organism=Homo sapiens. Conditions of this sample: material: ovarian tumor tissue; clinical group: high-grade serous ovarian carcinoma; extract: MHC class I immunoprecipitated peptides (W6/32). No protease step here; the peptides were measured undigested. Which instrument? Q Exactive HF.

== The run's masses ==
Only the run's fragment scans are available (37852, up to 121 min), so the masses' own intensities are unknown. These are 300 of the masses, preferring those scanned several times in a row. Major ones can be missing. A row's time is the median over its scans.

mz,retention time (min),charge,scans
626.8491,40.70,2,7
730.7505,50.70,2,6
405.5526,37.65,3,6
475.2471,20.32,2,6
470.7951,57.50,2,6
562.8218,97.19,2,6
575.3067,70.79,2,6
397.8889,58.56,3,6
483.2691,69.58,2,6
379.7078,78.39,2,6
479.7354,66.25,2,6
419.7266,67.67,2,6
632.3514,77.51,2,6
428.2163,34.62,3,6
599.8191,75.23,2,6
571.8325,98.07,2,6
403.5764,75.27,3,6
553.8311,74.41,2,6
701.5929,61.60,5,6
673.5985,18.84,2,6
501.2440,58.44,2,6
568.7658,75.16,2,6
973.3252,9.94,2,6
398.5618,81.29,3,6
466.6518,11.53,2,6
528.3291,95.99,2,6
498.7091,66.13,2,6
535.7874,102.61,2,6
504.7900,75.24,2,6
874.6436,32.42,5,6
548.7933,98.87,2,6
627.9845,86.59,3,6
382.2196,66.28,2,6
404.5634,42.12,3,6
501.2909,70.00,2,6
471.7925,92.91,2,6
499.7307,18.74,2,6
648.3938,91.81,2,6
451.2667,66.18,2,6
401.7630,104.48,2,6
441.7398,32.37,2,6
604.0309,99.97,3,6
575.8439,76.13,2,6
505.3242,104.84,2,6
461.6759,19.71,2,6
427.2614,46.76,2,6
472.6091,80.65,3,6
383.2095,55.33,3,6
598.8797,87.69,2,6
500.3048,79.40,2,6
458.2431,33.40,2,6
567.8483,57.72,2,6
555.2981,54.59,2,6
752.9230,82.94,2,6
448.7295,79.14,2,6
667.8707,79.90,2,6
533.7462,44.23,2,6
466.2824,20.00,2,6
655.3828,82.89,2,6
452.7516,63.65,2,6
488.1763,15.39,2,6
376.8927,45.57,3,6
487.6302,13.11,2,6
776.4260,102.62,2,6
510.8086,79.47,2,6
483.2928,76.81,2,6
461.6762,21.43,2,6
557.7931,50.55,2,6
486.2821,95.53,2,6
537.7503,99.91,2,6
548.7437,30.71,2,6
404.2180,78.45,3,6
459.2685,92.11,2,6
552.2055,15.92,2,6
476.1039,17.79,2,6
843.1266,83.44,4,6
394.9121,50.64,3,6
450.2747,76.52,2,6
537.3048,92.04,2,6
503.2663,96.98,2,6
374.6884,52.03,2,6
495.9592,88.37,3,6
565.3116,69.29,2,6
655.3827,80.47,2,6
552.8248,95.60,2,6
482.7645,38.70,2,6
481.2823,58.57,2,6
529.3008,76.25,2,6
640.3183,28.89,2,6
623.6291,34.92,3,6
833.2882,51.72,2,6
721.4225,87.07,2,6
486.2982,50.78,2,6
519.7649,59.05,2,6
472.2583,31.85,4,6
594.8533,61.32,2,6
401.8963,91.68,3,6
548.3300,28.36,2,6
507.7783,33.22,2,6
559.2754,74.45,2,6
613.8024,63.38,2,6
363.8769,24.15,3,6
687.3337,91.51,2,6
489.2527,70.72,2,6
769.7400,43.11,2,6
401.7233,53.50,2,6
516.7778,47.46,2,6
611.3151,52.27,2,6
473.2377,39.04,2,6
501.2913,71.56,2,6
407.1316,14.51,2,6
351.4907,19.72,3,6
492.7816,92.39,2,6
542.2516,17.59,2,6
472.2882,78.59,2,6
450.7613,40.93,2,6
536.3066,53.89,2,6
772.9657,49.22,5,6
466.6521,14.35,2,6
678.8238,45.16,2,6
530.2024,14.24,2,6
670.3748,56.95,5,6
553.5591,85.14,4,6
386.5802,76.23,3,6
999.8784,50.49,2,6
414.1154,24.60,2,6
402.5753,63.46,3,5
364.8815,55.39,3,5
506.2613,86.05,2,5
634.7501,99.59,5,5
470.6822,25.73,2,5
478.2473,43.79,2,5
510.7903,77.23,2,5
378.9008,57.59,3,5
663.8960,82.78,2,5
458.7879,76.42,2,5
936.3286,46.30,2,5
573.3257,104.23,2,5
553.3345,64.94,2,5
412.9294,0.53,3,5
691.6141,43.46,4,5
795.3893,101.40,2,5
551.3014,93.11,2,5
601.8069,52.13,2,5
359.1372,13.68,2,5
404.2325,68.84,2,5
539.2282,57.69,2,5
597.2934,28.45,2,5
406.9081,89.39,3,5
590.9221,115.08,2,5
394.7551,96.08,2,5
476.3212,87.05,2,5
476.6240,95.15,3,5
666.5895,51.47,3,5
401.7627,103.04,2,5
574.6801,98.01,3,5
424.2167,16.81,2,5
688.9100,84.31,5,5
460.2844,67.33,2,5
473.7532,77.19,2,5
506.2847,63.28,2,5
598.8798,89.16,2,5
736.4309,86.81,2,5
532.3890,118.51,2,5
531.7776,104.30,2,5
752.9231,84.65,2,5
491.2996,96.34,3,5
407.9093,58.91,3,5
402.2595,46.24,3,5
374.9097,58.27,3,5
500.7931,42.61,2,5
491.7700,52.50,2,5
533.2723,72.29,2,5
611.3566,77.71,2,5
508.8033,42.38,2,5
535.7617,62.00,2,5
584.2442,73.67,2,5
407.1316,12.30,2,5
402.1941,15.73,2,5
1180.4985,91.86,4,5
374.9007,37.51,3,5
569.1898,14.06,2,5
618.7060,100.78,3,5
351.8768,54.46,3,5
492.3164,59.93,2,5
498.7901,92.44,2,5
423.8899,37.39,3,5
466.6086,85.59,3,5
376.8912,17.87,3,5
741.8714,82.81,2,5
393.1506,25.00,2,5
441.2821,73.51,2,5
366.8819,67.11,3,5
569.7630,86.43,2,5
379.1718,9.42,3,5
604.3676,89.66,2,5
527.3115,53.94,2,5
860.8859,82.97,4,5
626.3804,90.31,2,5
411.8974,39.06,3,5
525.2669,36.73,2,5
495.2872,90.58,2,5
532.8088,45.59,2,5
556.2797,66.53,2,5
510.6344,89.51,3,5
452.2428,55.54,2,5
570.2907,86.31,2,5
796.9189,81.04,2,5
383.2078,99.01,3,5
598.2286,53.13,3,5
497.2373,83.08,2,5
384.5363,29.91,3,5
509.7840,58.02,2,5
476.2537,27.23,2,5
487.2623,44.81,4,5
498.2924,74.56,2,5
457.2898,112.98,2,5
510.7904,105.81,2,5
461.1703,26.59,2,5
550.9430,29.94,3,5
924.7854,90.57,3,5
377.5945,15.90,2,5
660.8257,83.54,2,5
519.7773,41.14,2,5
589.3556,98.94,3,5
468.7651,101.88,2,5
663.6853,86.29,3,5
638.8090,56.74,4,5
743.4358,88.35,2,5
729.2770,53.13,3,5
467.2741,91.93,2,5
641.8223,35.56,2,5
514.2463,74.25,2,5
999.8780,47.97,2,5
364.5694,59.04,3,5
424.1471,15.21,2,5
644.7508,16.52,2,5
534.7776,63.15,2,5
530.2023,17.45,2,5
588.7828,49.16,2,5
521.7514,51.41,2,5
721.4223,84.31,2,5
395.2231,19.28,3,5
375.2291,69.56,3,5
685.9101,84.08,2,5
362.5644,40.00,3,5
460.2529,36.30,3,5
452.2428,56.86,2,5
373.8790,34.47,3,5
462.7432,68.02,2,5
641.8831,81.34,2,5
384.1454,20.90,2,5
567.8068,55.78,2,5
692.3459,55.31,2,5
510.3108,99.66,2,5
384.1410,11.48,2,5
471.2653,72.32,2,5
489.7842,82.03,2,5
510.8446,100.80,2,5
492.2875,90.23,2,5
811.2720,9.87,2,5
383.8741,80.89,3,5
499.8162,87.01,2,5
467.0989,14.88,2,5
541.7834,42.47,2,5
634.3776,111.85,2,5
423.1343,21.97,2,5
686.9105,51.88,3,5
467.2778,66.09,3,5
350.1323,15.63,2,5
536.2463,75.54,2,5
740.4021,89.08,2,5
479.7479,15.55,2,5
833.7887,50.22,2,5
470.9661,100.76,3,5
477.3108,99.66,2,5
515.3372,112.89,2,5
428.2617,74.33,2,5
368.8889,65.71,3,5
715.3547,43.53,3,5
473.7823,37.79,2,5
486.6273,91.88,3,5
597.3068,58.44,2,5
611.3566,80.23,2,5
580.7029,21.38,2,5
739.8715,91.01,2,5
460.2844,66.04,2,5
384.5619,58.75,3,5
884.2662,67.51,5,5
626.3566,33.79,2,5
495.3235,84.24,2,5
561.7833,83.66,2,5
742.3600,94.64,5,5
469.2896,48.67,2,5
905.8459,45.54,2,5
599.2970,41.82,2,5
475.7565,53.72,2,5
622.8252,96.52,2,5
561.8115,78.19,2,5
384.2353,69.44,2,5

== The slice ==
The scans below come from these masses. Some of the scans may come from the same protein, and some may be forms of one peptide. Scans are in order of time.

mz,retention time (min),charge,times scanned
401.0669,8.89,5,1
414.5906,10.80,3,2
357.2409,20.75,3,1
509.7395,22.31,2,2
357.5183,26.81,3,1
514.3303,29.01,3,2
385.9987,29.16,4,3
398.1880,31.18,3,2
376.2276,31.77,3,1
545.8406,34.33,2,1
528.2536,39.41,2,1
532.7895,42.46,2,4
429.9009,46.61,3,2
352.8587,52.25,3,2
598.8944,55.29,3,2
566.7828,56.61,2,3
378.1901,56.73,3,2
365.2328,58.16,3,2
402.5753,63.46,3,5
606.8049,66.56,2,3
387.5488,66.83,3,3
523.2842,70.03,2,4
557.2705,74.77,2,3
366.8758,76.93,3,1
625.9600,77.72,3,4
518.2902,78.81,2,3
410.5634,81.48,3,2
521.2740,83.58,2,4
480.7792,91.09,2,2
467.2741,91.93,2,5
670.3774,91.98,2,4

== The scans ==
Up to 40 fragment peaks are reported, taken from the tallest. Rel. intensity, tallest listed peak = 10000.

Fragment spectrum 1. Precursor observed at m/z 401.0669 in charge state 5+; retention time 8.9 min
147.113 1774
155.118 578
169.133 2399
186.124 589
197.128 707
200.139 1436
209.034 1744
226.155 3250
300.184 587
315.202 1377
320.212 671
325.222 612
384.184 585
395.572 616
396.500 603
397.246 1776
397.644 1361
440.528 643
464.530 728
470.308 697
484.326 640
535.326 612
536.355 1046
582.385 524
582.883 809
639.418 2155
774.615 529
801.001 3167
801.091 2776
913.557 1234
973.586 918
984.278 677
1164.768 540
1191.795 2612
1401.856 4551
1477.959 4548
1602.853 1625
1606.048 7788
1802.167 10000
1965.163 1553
Identified fragments:
- 315.202: y3
- 639.418: y6
- 320.212: y6 2+
- 1191.795: y11
- 1477.959: y14
- 1606.048: y15
- 1802.167: y17
- 200.139: b2
- 582.385: b11 2+
- 397.246: b8-NH3 2+
- 169.133: int. PV-CO
- 197.128: int. PV
- 226.155: int. KP
- 325.222: int. KPV
Hits:
- AKPVKASKPKKAKPVKPKA | highly likely, 90%

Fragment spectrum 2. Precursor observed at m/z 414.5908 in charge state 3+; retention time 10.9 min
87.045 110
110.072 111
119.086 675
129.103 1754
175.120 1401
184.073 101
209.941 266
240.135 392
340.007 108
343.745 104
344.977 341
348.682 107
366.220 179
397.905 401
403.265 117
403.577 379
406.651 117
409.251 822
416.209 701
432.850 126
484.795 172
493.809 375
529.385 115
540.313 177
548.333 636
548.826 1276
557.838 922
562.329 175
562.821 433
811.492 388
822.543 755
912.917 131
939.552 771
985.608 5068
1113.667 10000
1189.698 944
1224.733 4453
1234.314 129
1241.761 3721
Identified fragments:
- 175.120: y1
- 529.385: y4
- 822.543: y6
- 985.608: y7
- 1113.667: y8
- 939.552: b7
- 403.265: y6-NH3 2+
- 484.795: y7-NH3 2+
- 548.826: y8-NH3 2+
- 240.135: b2-NH3
- 348.682: b5-NH3 2+
- 1241.761: prec
- 110.072: immonium H
Hits:
- KQYHRILKR | almost certain, 99%

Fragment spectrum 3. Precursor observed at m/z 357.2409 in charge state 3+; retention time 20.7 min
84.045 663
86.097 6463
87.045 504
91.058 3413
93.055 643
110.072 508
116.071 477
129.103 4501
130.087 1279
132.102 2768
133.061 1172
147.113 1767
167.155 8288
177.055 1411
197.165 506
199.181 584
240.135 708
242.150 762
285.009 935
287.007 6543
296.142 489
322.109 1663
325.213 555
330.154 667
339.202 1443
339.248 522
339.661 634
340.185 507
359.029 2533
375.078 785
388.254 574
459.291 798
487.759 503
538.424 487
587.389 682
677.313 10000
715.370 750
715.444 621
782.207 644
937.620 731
Identified fragments:
- 147.113: y1
- 388.254: y3
- 459.291: y4
- 587.389: y5
- 715.444: y6
- 129.103: y1-H2O
- 130.087: y1-NH3
- 84.045: immonium Q-NH3
- 86.097: immonium L/I
Hits:
- KIIQKALQK | almost certain, 99%

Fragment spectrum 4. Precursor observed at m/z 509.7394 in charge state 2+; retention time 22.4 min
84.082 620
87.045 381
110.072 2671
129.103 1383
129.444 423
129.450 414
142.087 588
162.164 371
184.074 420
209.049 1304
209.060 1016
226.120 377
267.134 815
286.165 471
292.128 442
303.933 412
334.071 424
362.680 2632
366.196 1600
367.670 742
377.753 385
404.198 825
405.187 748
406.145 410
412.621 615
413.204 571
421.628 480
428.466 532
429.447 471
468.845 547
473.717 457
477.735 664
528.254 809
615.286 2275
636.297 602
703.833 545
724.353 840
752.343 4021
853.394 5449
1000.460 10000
Identified fragments:
- 267.134: y2
- 404.198: y3
- 528.254: b6
- 615.286: b7
- 752.343: b8
- 853.394: b9
- 367.670: b8-H2O 2+
- 724.353: a8
- 110.072: immonium H
Hits:
- GRGGAESHTF | highly likely, 90%

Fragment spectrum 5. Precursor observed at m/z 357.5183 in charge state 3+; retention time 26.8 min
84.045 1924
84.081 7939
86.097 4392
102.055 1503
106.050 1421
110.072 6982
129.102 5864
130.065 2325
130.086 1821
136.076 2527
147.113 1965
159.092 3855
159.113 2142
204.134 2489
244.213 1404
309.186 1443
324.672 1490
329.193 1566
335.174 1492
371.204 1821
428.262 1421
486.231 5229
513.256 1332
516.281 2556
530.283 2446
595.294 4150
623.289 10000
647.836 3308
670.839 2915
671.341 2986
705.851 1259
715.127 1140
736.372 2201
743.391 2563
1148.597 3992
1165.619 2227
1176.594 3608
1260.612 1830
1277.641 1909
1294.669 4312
Identified fragments:
- 147.113: y1
- 204.134: y2
- 335.174: y3
- 371.204: b3
- 486.231: b4
- 623.289: b5
- 736.372: b6
- 129.102: y1-H2O
- 130.086: y1-NH3
- 595.294: a5
- 84.081: immonium K-NH3
- 86.097: immonium L/I
- 110.072: immonium H
Hits:
- RVDDHLMGK | almost certain, 99%

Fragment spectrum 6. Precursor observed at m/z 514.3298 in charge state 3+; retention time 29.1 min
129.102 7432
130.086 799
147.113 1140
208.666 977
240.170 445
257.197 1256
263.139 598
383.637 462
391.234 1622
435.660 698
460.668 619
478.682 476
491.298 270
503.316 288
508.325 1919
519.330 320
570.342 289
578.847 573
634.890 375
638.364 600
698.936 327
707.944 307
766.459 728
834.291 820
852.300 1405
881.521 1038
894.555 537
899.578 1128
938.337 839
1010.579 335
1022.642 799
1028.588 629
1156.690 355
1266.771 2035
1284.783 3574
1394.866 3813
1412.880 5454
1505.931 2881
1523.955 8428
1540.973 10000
Identified fragments:
- 147.113: y1
- 391.234: y3
- 519.330: y4
- 881.521: y7
- 1028.588: y8
- 1156.690: y9
- 578.847: y9 2+
- 1284.783: y10
- 1412.880: y11
- 257.197: b2
- 129.102: b2 2+
- 894.555: b7
- 1022.642: b8
- 1394.866: b11
- 130.086: y1-NH3
- 1010.579: y8-H2O
- 1266.771: y10-H2O
- 240.170: b2-NH3
- 503.316: b8-NH3 2+
- 508.325: prec-H2O 3+
- 1540.973: prec
- 491.298: int. KKFS
Hits:
- KKKKFSFKKPFK | almost certain, 99%

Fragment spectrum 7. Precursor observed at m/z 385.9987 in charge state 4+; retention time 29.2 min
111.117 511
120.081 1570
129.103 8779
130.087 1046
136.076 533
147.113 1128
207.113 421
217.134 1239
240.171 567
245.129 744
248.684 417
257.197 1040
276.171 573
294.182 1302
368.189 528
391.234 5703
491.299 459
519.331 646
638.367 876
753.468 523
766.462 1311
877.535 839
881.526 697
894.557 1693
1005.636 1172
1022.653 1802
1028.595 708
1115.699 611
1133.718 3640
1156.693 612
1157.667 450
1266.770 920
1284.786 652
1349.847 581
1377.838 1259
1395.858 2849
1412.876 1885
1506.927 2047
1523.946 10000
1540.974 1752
Same neutral mass as scan 6, in a different charge state and at about the same time. Shared peaks include scan 6's y1, y3, y4, y7, y8, y9, y10 and y11.
Identified fragments:
- 147.113: y1
- 294.182: y2
- 391.234: y3
- 519.331: y4
- 881.526: y7
- 1028.595: y8
- 1156.693: y9
- 1284.786: y10
- 1412.876: y11
- 257.197: b2
- 129.103: b2 2+
- 894.557: b7
- 1022.653: b8
- 130.087: y1-NH3
- 276.171: y2-H2O
- 1266.770: y10-H2O
- 1395.858: y11-NH3
- 240.171: b2-NH3
- 248.684: b4-NH3 2+
- 877.535: b7-NH3
- 1005.636: b8-NH3
- 1133.718: b9-NH3
- 1377.838: b11-NH3
- 1540.974: prec
- 217.134: int. PF-CO
- 245.129: int. PF
- 491.299: int. KKFS
- 120.081: immonium F
Hits:
- KKKKFSFKKPFK | almost certain, 99%

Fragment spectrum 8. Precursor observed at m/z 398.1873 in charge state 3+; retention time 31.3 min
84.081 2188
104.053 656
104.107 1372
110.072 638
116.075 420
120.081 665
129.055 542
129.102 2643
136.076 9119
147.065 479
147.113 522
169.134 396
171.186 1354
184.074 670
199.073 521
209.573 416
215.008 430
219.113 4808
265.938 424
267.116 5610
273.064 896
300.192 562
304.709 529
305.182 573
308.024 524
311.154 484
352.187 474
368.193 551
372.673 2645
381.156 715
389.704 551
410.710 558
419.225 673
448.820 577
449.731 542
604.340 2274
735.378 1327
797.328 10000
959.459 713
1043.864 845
Identified fragments:
- 147.113: y1
- 305.182: y3
- 419.225: y4
- 604.340: y6
- 735.378: y7
- 368.193: y7 2+
- 449.731: y8 2+
- 129.102: y1-H2O
- 267.116: a2
- 84.081: immonium K-NH3
- 104.053: immonium M
- 136.076: immonium Y
Hits:
- YMYMGKNTGK | almost certain, 99%

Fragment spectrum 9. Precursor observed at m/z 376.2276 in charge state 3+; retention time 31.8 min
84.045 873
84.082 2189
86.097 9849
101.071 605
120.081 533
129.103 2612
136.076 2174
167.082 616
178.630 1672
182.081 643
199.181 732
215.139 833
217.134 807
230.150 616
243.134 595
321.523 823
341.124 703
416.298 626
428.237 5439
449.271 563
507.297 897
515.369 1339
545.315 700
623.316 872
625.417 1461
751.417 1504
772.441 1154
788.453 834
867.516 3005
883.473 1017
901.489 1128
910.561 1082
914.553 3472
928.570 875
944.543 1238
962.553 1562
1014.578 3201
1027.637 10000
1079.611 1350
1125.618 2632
Identified fragments:
- 428.237: b3
- 867.516: b7
- 243.134: y2-NH3
- 84.045: immonium Q-NH3
- 84.082: immonium K-NH3
- 86.097: immonium L/I
- 101.071: immonium Q
Hits:
- RRDPLTKQI | more likely than not, 80%

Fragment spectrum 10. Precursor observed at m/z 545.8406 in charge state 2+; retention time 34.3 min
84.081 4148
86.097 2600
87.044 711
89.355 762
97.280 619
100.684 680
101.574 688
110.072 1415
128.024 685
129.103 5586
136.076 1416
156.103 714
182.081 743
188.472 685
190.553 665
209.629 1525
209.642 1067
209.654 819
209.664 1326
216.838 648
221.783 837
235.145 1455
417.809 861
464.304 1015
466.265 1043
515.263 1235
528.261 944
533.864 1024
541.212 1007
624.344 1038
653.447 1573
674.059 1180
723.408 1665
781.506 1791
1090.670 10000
Identified fragments:
- 182.081: y1
- 466.265: y4
- 781.506: b7
- 1090.670: prec
- 84.081: immonium K-NH3
- 86.097: immonium L/I
- 136.076: immonium Y
Hits:
- KIIRNVGKY | highly likely, 90%

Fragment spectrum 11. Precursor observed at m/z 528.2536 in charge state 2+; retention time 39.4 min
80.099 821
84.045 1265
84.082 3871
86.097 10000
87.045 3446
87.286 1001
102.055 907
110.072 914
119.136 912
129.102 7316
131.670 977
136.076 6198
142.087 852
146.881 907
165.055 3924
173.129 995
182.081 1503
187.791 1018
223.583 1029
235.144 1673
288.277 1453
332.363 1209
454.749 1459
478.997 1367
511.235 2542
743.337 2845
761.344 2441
Identified fragments: nothing assigned
Hits: no confident match

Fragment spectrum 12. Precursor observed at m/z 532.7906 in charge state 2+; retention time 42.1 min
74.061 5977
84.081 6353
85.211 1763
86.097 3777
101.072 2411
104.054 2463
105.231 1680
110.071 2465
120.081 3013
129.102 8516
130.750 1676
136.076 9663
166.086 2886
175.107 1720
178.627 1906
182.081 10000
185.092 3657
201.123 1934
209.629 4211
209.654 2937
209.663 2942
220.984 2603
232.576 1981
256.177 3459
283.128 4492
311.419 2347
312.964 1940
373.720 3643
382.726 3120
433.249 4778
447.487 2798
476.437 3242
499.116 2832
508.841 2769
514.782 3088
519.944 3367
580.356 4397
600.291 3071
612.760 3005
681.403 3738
Identified fragments:
- 182.081: y1
- 283.128: y2
- 256.177: b2
- 580.356: b5
- 681.403: b6
- 382.726: b7-H2O 2+
- 433.249: b8-H2O 2+
- 74.061: immonium T
- 101.072: immonium Q
- 136.076: immonium Y
Hits:
- VRVPQTTTY | almost certain, 98%

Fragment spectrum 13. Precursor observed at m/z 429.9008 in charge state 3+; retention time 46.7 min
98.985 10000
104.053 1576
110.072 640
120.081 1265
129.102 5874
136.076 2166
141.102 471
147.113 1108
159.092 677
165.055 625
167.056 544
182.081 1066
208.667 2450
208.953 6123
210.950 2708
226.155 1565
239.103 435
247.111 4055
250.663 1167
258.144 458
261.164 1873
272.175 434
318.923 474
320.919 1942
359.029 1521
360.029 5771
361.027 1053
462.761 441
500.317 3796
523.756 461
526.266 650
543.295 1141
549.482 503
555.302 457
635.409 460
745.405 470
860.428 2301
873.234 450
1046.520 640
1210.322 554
Identified fragments:
- 147.113: y1
- 500.317: y4
- 250.663: y4 2+
- 745.405: y6
- 860.428: y7
- 1046.520: y8
- 523.756: y8 2+
- 543.295: b4
- 129.102: y1-H2O
- 258.144: y2-NH3
- 526.266: b4-NH3
- 104.053: immonium M
- 159.092: immonium W
Hits:
- KLWDMNPKQK | almost certain, 99%

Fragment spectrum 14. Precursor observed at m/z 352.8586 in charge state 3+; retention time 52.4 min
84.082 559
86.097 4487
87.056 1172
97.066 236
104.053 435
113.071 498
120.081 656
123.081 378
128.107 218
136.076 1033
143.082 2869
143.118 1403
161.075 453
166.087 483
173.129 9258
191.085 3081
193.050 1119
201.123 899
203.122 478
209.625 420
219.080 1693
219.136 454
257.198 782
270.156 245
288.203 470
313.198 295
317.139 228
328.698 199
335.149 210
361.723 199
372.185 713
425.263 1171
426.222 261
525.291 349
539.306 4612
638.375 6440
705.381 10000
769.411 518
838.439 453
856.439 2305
Identified fragments:
- 288.203: y2
- 425.263: y3
- 539.306: y4
- 270.156: y4 2+
- 638.375: y5
- 769.411: y6
- 856.439: y7
- 201.123: b2
- 838.439: y7-H2O
- 173.129: a2
- 191.085: int. SM-CO
- 219.080: int. SM
- 86.097: immonium L/I
- 87.056: immonium N
- 104.053: immonium M
Hits:
- SLSMVNHRL | almost certain, 99%

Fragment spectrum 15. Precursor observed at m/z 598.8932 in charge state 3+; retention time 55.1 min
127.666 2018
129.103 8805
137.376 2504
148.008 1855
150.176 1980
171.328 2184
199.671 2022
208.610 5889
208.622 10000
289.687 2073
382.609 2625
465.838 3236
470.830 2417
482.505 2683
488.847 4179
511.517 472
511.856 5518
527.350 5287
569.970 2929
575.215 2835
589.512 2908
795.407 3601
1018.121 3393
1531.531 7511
Identified fragments: nothing assigned
Hits: no peptide assigned

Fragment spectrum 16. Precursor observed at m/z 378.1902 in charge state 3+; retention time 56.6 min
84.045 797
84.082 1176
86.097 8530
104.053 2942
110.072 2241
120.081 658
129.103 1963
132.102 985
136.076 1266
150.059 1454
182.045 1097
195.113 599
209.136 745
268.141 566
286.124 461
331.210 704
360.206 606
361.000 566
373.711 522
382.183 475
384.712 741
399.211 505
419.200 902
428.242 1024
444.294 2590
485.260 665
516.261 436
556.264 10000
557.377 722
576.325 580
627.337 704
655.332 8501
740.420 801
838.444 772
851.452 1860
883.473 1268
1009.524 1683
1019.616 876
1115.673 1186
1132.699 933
Identified fragments:
- 150.059: y1
- 419.200: b3
- 556.264: b4
- 655.332: b5
- 384.712: b6 2+
- 851.452: b7-H2O
- 627.337: a5
- 86.097: immonium L/I
- 104.053: immonium M
- 110.072: immonium H
- 120.081: immonium F
Hits:
- RFDHVITNM | almost certain, 99%

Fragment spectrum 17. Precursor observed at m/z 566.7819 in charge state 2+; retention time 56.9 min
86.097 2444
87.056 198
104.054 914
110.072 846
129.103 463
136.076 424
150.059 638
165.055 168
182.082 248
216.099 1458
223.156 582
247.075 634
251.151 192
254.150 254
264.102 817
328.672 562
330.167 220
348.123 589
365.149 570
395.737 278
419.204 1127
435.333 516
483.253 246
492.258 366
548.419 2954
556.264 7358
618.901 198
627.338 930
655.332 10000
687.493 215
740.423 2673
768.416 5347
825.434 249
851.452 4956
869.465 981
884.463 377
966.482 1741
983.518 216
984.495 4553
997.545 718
The same neutral mass as scan 16, in a different charge state and at about the same time. Shared peaks include that scan's b3, b4, b5 and y1.
Identified fragments:
- 150.059: y1
- 264.102: y2
- 365.149: y3
- 419.204: b3
- 556.264: b4
- 655.332: b5
- 768.416: b6
- 869.465: b7
- 492.258: b8 2+
- 247.075: y2-NH3
- 348.123: y3-NH3
- 851.452: b7-H2O
- 966.482: b8-NH3
- 483.253: b8-H2O 2+
- 627.338: a5
- 740.423: a6
- 216.099: int. TN
- 86.097: immonium L/I
- 87.056: immonium N
- 104.054: immonium M
- 110.072: immonium H
Hits:
- RFDHVITNM | almost certain, 99%

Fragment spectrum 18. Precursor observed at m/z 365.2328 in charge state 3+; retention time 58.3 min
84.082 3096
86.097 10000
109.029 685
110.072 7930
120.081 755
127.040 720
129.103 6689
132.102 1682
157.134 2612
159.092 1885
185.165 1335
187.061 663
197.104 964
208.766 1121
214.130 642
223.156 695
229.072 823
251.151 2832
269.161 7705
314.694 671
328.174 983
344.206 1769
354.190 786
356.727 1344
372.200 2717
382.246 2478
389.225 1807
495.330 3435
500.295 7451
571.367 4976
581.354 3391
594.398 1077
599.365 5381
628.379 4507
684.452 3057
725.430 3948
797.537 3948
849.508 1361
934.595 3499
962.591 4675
Identified fragments:
- 132.102: y1
- 269.161: y2
- 382.246: y3
- 495.330: y4
- 594.398: y5
- 214.130: b2
- 372.200: b4
- 500.295: b5
- 599.365: b6
- 356.727: b7 2+
- 962.591: b9
- 251.151: y2-H2O
- 197.104: b2-NH3
- 354.190: b4-H2O
- 581.354: b6-H2O
- 344.206: a4
- 571.367: a6
- 934.595: a9
- 84.082: immonium K-NH3
- 86.097: immonium L/I
- 110.072: immonium H
Hits:
- GRGTKVILHL | almost certain, 99%

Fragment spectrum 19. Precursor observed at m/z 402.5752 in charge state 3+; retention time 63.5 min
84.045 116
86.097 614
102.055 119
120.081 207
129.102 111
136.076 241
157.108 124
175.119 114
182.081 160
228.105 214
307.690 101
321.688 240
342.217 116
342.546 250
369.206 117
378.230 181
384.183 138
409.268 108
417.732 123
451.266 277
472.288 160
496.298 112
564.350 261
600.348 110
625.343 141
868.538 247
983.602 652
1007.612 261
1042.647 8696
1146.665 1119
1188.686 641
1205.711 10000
Identified fragments:
- 182.081: y1
- 451.266: y3
- 564.350: y4
- 157.108: b2 2+
- 321.688: b5 2+
- 378.230: b6 2+
- 868.538: b7
- 409.268: b3-NH3
- 496.298: b4-NH3
- 625.343: b5-NH3
- 1007.612: b8-NH3
- 1205.711: prec
- 84.045: immonium E-H2O
- 86.097: immonium L/I
- 102.055: immonium E
- 136.076: immonium Y
Hits:
- RRLSELLRY | highly likely, 90%

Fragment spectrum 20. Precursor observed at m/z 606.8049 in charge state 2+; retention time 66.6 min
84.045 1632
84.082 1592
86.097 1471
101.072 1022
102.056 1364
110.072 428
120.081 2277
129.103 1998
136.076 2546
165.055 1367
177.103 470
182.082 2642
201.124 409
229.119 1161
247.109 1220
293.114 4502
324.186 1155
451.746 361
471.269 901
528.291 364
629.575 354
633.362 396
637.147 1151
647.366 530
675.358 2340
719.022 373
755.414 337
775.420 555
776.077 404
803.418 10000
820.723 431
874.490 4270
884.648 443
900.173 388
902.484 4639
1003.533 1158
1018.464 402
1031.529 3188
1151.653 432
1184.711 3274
Identified fragments:
- 182.082: y1
- 471.269: b4
- 528.291: b5
- 675.358: b6
- 803.418: b7
- 902.484: b8
- 451.746: b8 2+
- 1031.529: b9
- 293.114: y2-H2O
- 647.366: a6
- 775.420: a7
- 874.490: a8
- 1003.533: a9
- 201.124: int. VE-CO
- 229.119: int. VE
- 84.045: immonium E-H2O
- 101.072: immonium Q
- 102.056: immonium E
- 120.081: immonium F
- 136.076: immonium Y
Hits:
- SRVQGFQVEY | almost certain, 99%

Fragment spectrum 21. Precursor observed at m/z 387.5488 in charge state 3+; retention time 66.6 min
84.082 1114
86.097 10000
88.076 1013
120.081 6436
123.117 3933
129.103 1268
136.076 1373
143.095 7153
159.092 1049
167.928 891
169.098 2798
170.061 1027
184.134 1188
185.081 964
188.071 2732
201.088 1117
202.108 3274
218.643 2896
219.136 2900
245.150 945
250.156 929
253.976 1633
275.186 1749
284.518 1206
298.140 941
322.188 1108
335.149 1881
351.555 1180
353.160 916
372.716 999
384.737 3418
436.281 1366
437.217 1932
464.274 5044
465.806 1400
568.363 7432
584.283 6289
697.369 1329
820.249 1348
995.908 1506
Identified fragments:
- 322.188: y2
- 437.217: y3
- 584.283: y4
- 697.369: y5
- 464.274: b4
- 436.281: a4
- 86.097: immonium L/I
- 120.081: immonium F
Hits:
- HRAVIFDRF | almost certain, 99%

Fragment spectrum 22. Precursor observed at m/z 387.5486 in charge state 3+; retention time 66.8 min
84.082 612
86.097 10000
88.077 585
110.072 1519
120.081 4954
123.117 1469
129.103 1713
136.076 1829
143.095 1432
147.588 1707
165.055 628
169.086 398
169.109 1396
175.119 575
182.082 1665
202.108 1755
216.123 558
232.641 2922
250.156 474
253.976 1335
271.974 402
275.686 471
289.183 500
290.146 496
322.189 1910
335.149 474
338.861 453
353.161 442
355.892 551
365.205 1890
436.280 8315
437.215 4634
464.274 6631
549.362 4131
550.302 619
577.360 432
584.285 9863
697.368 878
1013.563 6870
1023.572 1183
The same precursor as scan 21 and at about the same time. Shared peaks include scan 21's b4, y2, y3, y4 and y5.
Identified fragments:
- 322.189: y2
- 437.215: y3
- 584.285: y4
- 697.368: y5
- 1023.572: y8
- 147.588: b2 2+
- 365.205: b3
- 464.274: b4
- 232.641: b4 2+
- 577.360: b5
- 289.183: b5 2+
- 436.280: a4
- 549.362: a5
- 86.097: immonium L/I
- 110.072: immonium H
- 120.081: immonium F
Hits:
- HRAVIFDRF | almost certain, 99%

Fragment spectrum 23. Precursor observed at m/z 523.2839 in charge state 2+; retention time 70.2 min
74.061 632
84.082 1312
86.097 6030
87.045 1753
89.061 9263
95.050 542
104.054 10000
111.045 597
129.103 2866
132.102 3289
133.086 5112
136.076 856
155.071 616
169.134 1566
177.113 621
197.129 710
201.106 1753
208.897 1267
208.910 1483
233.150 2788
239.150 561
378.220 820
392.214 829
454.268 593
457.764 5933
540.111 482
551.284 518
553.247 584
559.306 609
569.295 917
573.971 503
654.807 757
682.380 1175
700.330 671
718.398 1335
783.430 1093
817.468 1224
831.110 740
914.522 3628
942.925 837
Identified fragments:
- 132.102: y1
- 197.129: b2
- 454.268: b4
- 682.380: b6
- 783.430: b7
- 392.214: b7 2+
- 169.134: a2
- 74.061: immonium T
- 84.082: immonium K-NH3
- 86.097: immonium L/I
- 104.054: immonium M
Hits:
- PVEKIDTML | highly likely, 95%

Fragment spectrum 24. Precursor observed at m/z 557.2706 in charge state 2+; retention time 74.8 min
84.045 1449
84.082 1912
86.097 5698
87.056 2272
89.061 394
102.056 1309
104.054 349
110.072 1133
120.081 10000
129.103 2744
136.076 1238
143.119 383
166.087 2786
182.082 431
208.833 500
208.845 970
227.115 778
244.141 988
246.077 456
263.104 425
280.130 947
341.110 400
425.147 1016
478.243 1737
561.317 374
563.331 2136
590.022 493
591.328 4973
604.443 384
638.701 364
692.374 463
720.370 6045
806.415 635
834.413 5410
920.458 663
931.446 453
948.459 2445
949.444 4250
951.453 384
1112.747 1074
Identified fragments:
- 166.087: y1
- 280.130: y2
- 244.141: b2
- 478.243: b4
- 591.328: b5
- 720.370: b6
- 834.413: b7
- 948.459: b8
- 263.104: y2-NH3
- 227.115: b2-NH3
- 563.331: a5
- 692.374: a6
- 806.415: a7
- 920.458: a8
- 84.045: immonium E-H2O
- 86.097: immonium L/I
- 87.056: immonium N
- 102.056: immonium E
- 120.081: immonium F
Hits:
- SRFSLENNF | almost certain, 99%

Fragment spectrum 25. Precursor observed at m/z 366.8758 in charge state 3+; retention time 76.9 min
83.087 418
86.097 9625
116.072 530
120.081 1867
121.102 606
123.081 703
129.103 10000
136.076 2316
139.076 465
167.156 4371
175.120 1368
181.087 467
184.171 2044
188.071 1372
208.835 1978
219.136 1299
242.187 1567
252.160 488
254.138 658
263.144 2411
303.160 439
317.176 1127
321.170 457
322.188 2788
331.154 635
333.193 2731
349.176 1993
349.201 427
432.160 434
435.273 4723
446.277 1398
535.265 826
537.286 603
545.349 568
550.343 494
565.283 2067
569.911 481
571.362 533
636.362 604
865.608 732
Identified fragments:
- 175.120: y1
- 322.188: y2
- 435.273: y3
- 242.187: b2
- 565.283: b5
- 537.286: a5
- 86.097: immonium L/I
- 120.081: immonium F
- 136.076: immonium Y
Hits:
- KLCGYVIFR | almost certain, 99%

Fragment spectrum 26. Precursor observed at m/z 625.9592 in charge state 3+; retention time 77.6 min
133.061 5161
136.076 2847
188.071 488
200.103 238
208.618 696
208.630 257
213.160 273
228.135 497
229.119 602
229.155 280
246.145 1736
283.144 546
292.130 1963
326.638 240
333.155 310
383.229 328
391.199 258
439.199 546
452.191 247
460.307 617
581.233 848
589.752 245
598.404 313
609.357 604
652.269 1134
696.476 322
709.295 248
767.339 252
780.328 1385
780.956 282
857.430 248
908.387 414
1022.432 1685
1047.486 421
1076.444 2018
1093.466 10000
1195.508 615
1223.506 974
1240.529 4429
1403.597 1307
Identified fragments:
- 133.061: y1
- 246.145: y2
- 200.103: b2
- 452.191: b4
- 581.233: b5
- 652.269: b6
- 326.638: b6 2+
- 780.328: b7
- 908.387: b8
- 1022.432: b9
- 1093.466: b10
- 1240.529: b11
- 1403.597: b12
- 228.135: y2-H2O
- 229.119: y2-NH3
- 1076.444: b10-NH3
- 1223.506: b11-NH3
- 213.160: int. VL
- 292.130: int. YQ
- 333.155: int. NAF
- 391.199: int. YQV
- 439.199: int. FYQ
- 136.076: immonium Y
Hits:
- AQHDEAQQNAFYQVLN | almost certain, 99%

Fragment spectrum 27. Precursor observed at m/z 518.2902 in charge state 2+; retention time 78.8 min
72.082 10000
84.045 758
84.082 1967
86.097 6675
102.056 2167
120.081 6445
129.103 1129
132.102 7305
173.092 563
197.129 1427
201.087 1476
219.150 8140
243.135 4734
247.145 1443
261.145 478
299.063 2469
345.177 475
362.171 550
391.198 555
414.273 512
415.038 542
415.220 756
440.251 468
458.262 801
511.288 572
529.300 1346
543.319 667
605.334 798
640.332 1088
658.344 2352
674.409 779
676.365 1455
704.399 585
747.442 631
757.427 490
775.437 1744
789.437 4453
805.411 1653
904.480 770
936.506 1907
Identified fragments:
- 132.102: y1
- 261.145: y2
- 674.409: y6
- 789.437: y7
- 936.506: y8
- 247.145: b2
- 362.171: b3
- 704.399: b6
- 775.437: b7
- 904.480: b8
- 243.135: y2-H2O
- 757.427: b7-H2O
- 219.150: a2
- 747.442: a7
- 173.092: int. AE-CO
- 201.087: int. AE
- 345.177: int. DKT
- 391.198: int. FDK
- 414.273: int. KTLA
- 415.220: int. TLAE
- 458.262: int. DKTL
- 72.082: immonium V
- 84.045: immonium E-H2O
- 84.082: immonium K-NH3
- 86.097: immonium L/I
- 102.056: immonium E
- 120.081: immonium F
Hits:
- VFDKTLAEL | almost certain, 99%

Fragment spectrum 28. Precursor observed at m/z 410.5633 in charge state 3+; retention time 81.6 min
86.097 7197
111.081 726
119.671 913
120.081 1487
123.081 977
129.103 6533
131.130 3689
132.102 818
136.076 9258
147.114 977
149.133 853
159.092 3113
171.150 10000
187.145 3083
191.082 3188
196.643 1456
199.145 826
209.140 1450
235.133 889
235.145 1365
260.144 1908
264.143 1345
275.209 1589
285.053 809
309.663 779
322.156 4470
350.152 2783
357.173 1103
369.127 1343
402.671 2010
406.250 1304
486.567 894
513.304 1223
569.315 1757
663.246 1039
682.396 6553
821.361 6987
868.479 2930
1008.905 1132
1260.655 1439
Identified fragments:
- 147.114: y1
- 275.209: y2
- 406.250: y3
- 569.315: y4
- 682.396: y5
- 868.479: y6
- 199.145: b2
- 129.103: y1-H2O
- 171.150: a2
- 260.144: int. MK
- 322.156: int. YW-CO
- 350.152: int. YW
- 86.097: immonium L/I
- 136.076: immonium Y
- 159.092: immonium W
Hits:
- VVYWLYMKK | almost certain, 99%

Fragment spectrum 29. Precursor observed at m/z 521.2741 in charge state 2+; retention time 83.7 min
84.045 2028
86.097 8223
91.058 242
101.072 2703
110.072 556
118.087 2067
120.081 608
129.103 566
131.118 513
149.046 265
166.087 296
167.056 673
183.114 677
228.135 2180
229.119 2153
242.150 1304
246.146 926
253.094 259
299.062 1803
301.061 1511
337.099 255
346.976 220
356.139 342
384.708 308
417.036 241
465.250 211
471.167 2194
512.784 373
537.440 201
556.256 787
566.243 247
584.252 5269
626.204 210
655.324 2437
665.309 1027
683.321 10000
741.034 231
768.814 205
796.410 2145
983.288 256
Identified fragments:
- 118.087: y1
- 246.146: y2
- 356.139: b3
- 471.167: b4
- 584.252: b5
- 683.321: b6
- 796.410: b7
- 228.135: y2-H2O
- 229.119: y2-NH3
- 566.243: b5-H2O
- 665.309: b6-H2O
- 556.256: a5
- 655.324: a6
- 242.150: int. LQ
- 253.094: int. HD
- 465.250: int. HDLV
- 84.045: immonium Q-NH3
- 86.097: immonium L/I
- 101.072: immonium Q
- 110.072: immonium H
Hits:
- SMHDLVLQV | almost certain, 99%

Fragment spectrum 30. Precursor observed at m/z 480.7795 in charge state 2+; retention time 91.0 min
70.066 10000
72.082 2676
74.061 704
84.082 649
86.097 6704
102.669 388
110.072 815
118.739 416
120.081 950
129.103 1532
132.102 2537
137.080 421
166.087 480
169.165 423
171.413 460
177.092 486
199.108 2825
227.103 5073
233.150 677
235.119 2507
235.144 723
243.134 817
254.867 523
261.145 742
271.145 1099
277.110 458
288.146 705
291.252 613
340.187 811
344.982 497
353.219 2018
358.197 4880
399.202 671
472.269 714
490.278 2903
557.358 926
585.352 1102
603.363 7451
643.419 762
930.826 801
Identified fragments:
- 132.102: y1
- 261.145: y2
- 358.197: y3
- 235.119: b2
- 490.278: b5
- 603.363: b6
- 243.134: y2-H2O
- 340.187: y3-H2O
- 288.146: b3-H2O
- 585.352: b6-H2O
- 472.269: prec-NH3 2+
- 199.108: int. PE-CO
- 227.103: int. PE
- 353.219: int. PALA
- 70.066: immonium P
- 86.097: immonium L/I
- 110.072: immonium H
Hits:
- HPALAIPEL | highly likely, 95%

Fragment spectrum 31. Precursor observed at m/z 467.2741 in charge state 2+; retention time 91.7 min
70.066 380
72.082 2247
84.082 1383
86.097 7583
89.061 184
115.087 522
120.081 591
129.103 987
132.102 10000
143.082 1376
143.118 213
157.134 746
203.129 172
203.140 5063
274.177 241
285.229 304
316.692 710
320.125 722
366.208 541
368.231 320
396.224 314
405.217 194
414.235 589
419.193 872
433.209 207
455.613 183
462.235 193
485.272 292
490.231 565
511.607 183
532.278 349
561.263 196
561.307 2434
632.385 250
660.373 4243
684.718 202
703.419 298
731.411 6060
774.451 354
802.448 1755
Identified fragments:
- 132.102: y1
- 203.140: y2
- 274.177: y3
- 414.235: b4
- 561.307: b5
- 660.373: b6
- 731.411: b7
- 366.208: b7 2+
- 802.448: b8
- 396.224: b4-H2O
- 703.419: a7
- 774.451: a8
- 115.087: int. AA-CO
- 143.082: int. AA
- 320.125: int. GDF
- 419.193: int. GDFV
- 433.209: int. LGDF
- 72.082: immonium V
- 84.082: immonium K-NH3
- 86.097: immonium L/I
- 120.081: immonium F
Hits:
- KLGDFVAAL | almost certain, 99%

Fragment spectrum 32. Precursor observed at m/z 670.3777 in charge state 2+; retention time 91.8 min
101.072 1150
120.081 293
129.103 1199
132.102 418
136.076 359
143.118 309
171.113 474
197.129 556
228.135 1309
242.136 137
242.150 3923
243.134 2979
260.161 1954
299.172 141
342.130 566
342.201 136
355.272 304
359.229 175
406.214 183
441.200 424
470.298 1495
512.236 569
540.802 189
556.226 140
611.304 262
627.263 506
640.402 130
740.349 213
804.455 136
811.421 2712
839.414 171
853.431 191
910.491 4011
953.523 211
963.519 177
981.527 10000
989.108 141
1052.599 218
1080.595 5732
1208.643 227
Identified fragments:
- 132.102: y1
- 260.161: y2
- 359.229: y3
- 355.272: b3
- 470.298: b4
- 811.421: b7
- 406.214: b7 2+
- 910.491: b8
- 981.527: b9
- 1080.595: b10
- 540.802: b10 2+
- 1208.643: b11
- 242.150: y2-H2O
- 243.134: y2-NH3
- 342.201: y3-NH3
- 853.431: y8-NH3
- 963.519: b9-H2O
- 1052.599: a10
- 143.118: int. VA-CO
- 171.113: int. VA
- 228.135: int. VQ
- 299.172: int. AVQ
- 342.130: int. DPE
- 441.200: int. PEDV
- 512.236: int. PEDVA
- 611.304: int. PEDVAV
- 101.072: immonium Q
Hits:
- KLLDPEDVAVQL | almost certain, 99%

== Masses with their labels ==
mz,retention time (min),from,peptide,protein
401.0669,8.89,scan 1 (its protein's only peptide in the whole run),AKPVKASKPKKAKPVKPKA,H1-0 (rests on one peptide)
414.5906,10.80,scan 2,KQYHRILKR,NFYA
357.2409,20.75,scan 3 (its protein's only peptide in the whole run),KIIQKALQK,CAPN2 (rests on one peptide)
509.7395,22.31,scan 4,GRGGAESHTF,CRIP1
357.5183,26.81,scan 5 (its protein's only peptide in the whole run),RVDDHLMGK,LUC7L3 (rests on one peptide)
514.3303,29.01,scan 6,KKKKFSFKKPFK,MARCKSL1
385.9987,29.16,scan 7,KKKKFSFKKPFK,MARCKSL1
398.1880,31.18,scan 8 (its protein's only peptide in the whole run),YMYMGKNTGK,PTGR3 (rests on one peptide)
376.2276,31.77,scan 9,RRDPLTKQI (uncertain),"UTRN, if the peptide is right"
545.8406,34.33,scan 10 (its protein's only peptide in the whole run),KIIRNVGKY,CLK3 (rests on one peptide)
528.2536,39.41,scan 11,unlabelled,-
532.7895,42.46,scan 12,VRVPQTTTY,ATF7IP
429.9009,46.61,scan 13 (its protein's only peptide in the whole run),KLWDMNPKQK,TTC3 (rests on one peptide)
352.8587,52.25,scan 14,SLSMVNHRL,ITGA3
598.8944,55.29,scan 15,unlabelled,-
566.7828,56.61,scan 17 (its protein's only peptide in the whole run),RFDHVITNM,C1QB (rests on one peptide)
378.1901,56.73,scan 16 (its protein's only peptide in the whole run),RFDHVITNM,C1QB (rests on one peptide)
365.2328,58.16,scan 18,GRGTKVILHL,HSP90AB1 (or a close relative)
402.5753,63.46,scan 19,RRLSELLRY,HSP90AB1
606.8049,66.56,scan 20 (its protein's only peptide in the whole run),SRVQGFQVEY,STAU1 (rests on one peptide)
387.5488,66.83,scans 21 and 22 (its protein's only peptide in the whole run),HRAVIFDRF,PHB1 (rests on one peptide)
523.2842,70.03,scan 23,PVEKIDTML,ANAPC1
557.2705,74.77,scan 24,SRFSLENNF,STAT1
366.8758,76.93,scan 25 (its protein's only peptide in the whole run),KLCGYVIFR,LBR (rests on one peptide)
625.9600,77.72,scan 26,AQHDEAQQNAFYQVLN,"spa of Staphylococcus aureus, a contaminant"
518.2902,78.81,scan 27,VFDKTLAEL,ATF7IP
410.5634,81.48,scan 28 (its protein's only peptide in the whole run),VVYWLYMKK,ALCAM (rests on one peptide)
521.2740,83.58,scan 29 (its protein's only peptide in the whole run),SMHDLVLQV,SCARA3 (rests on one peptide)
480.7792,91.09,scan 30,HPALAIPEL,PYGL
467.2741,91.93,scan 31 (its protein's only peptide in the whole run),KLGDFVAAL,NPR1 (rests on one peptide)
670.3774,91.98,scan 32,KLLDPEDVAVQL,UTRN

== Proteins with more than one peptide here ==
- Scans 12 and 27: 2 peptides of Activating transcription factor 7-interacting protein 1 (ATF7IP, Q6VMQ6). These scans cover residues 614-622 and 1097-1105 of its 1270 residues.
- Scans 18 and 19: 2 peptides of Heat shock protein HSP 90-beta (HSP90AB1, P08238). These scans cover residues 176-185 and 449-457 of its 724 residues. 1 of the peptides could also come from a close relative.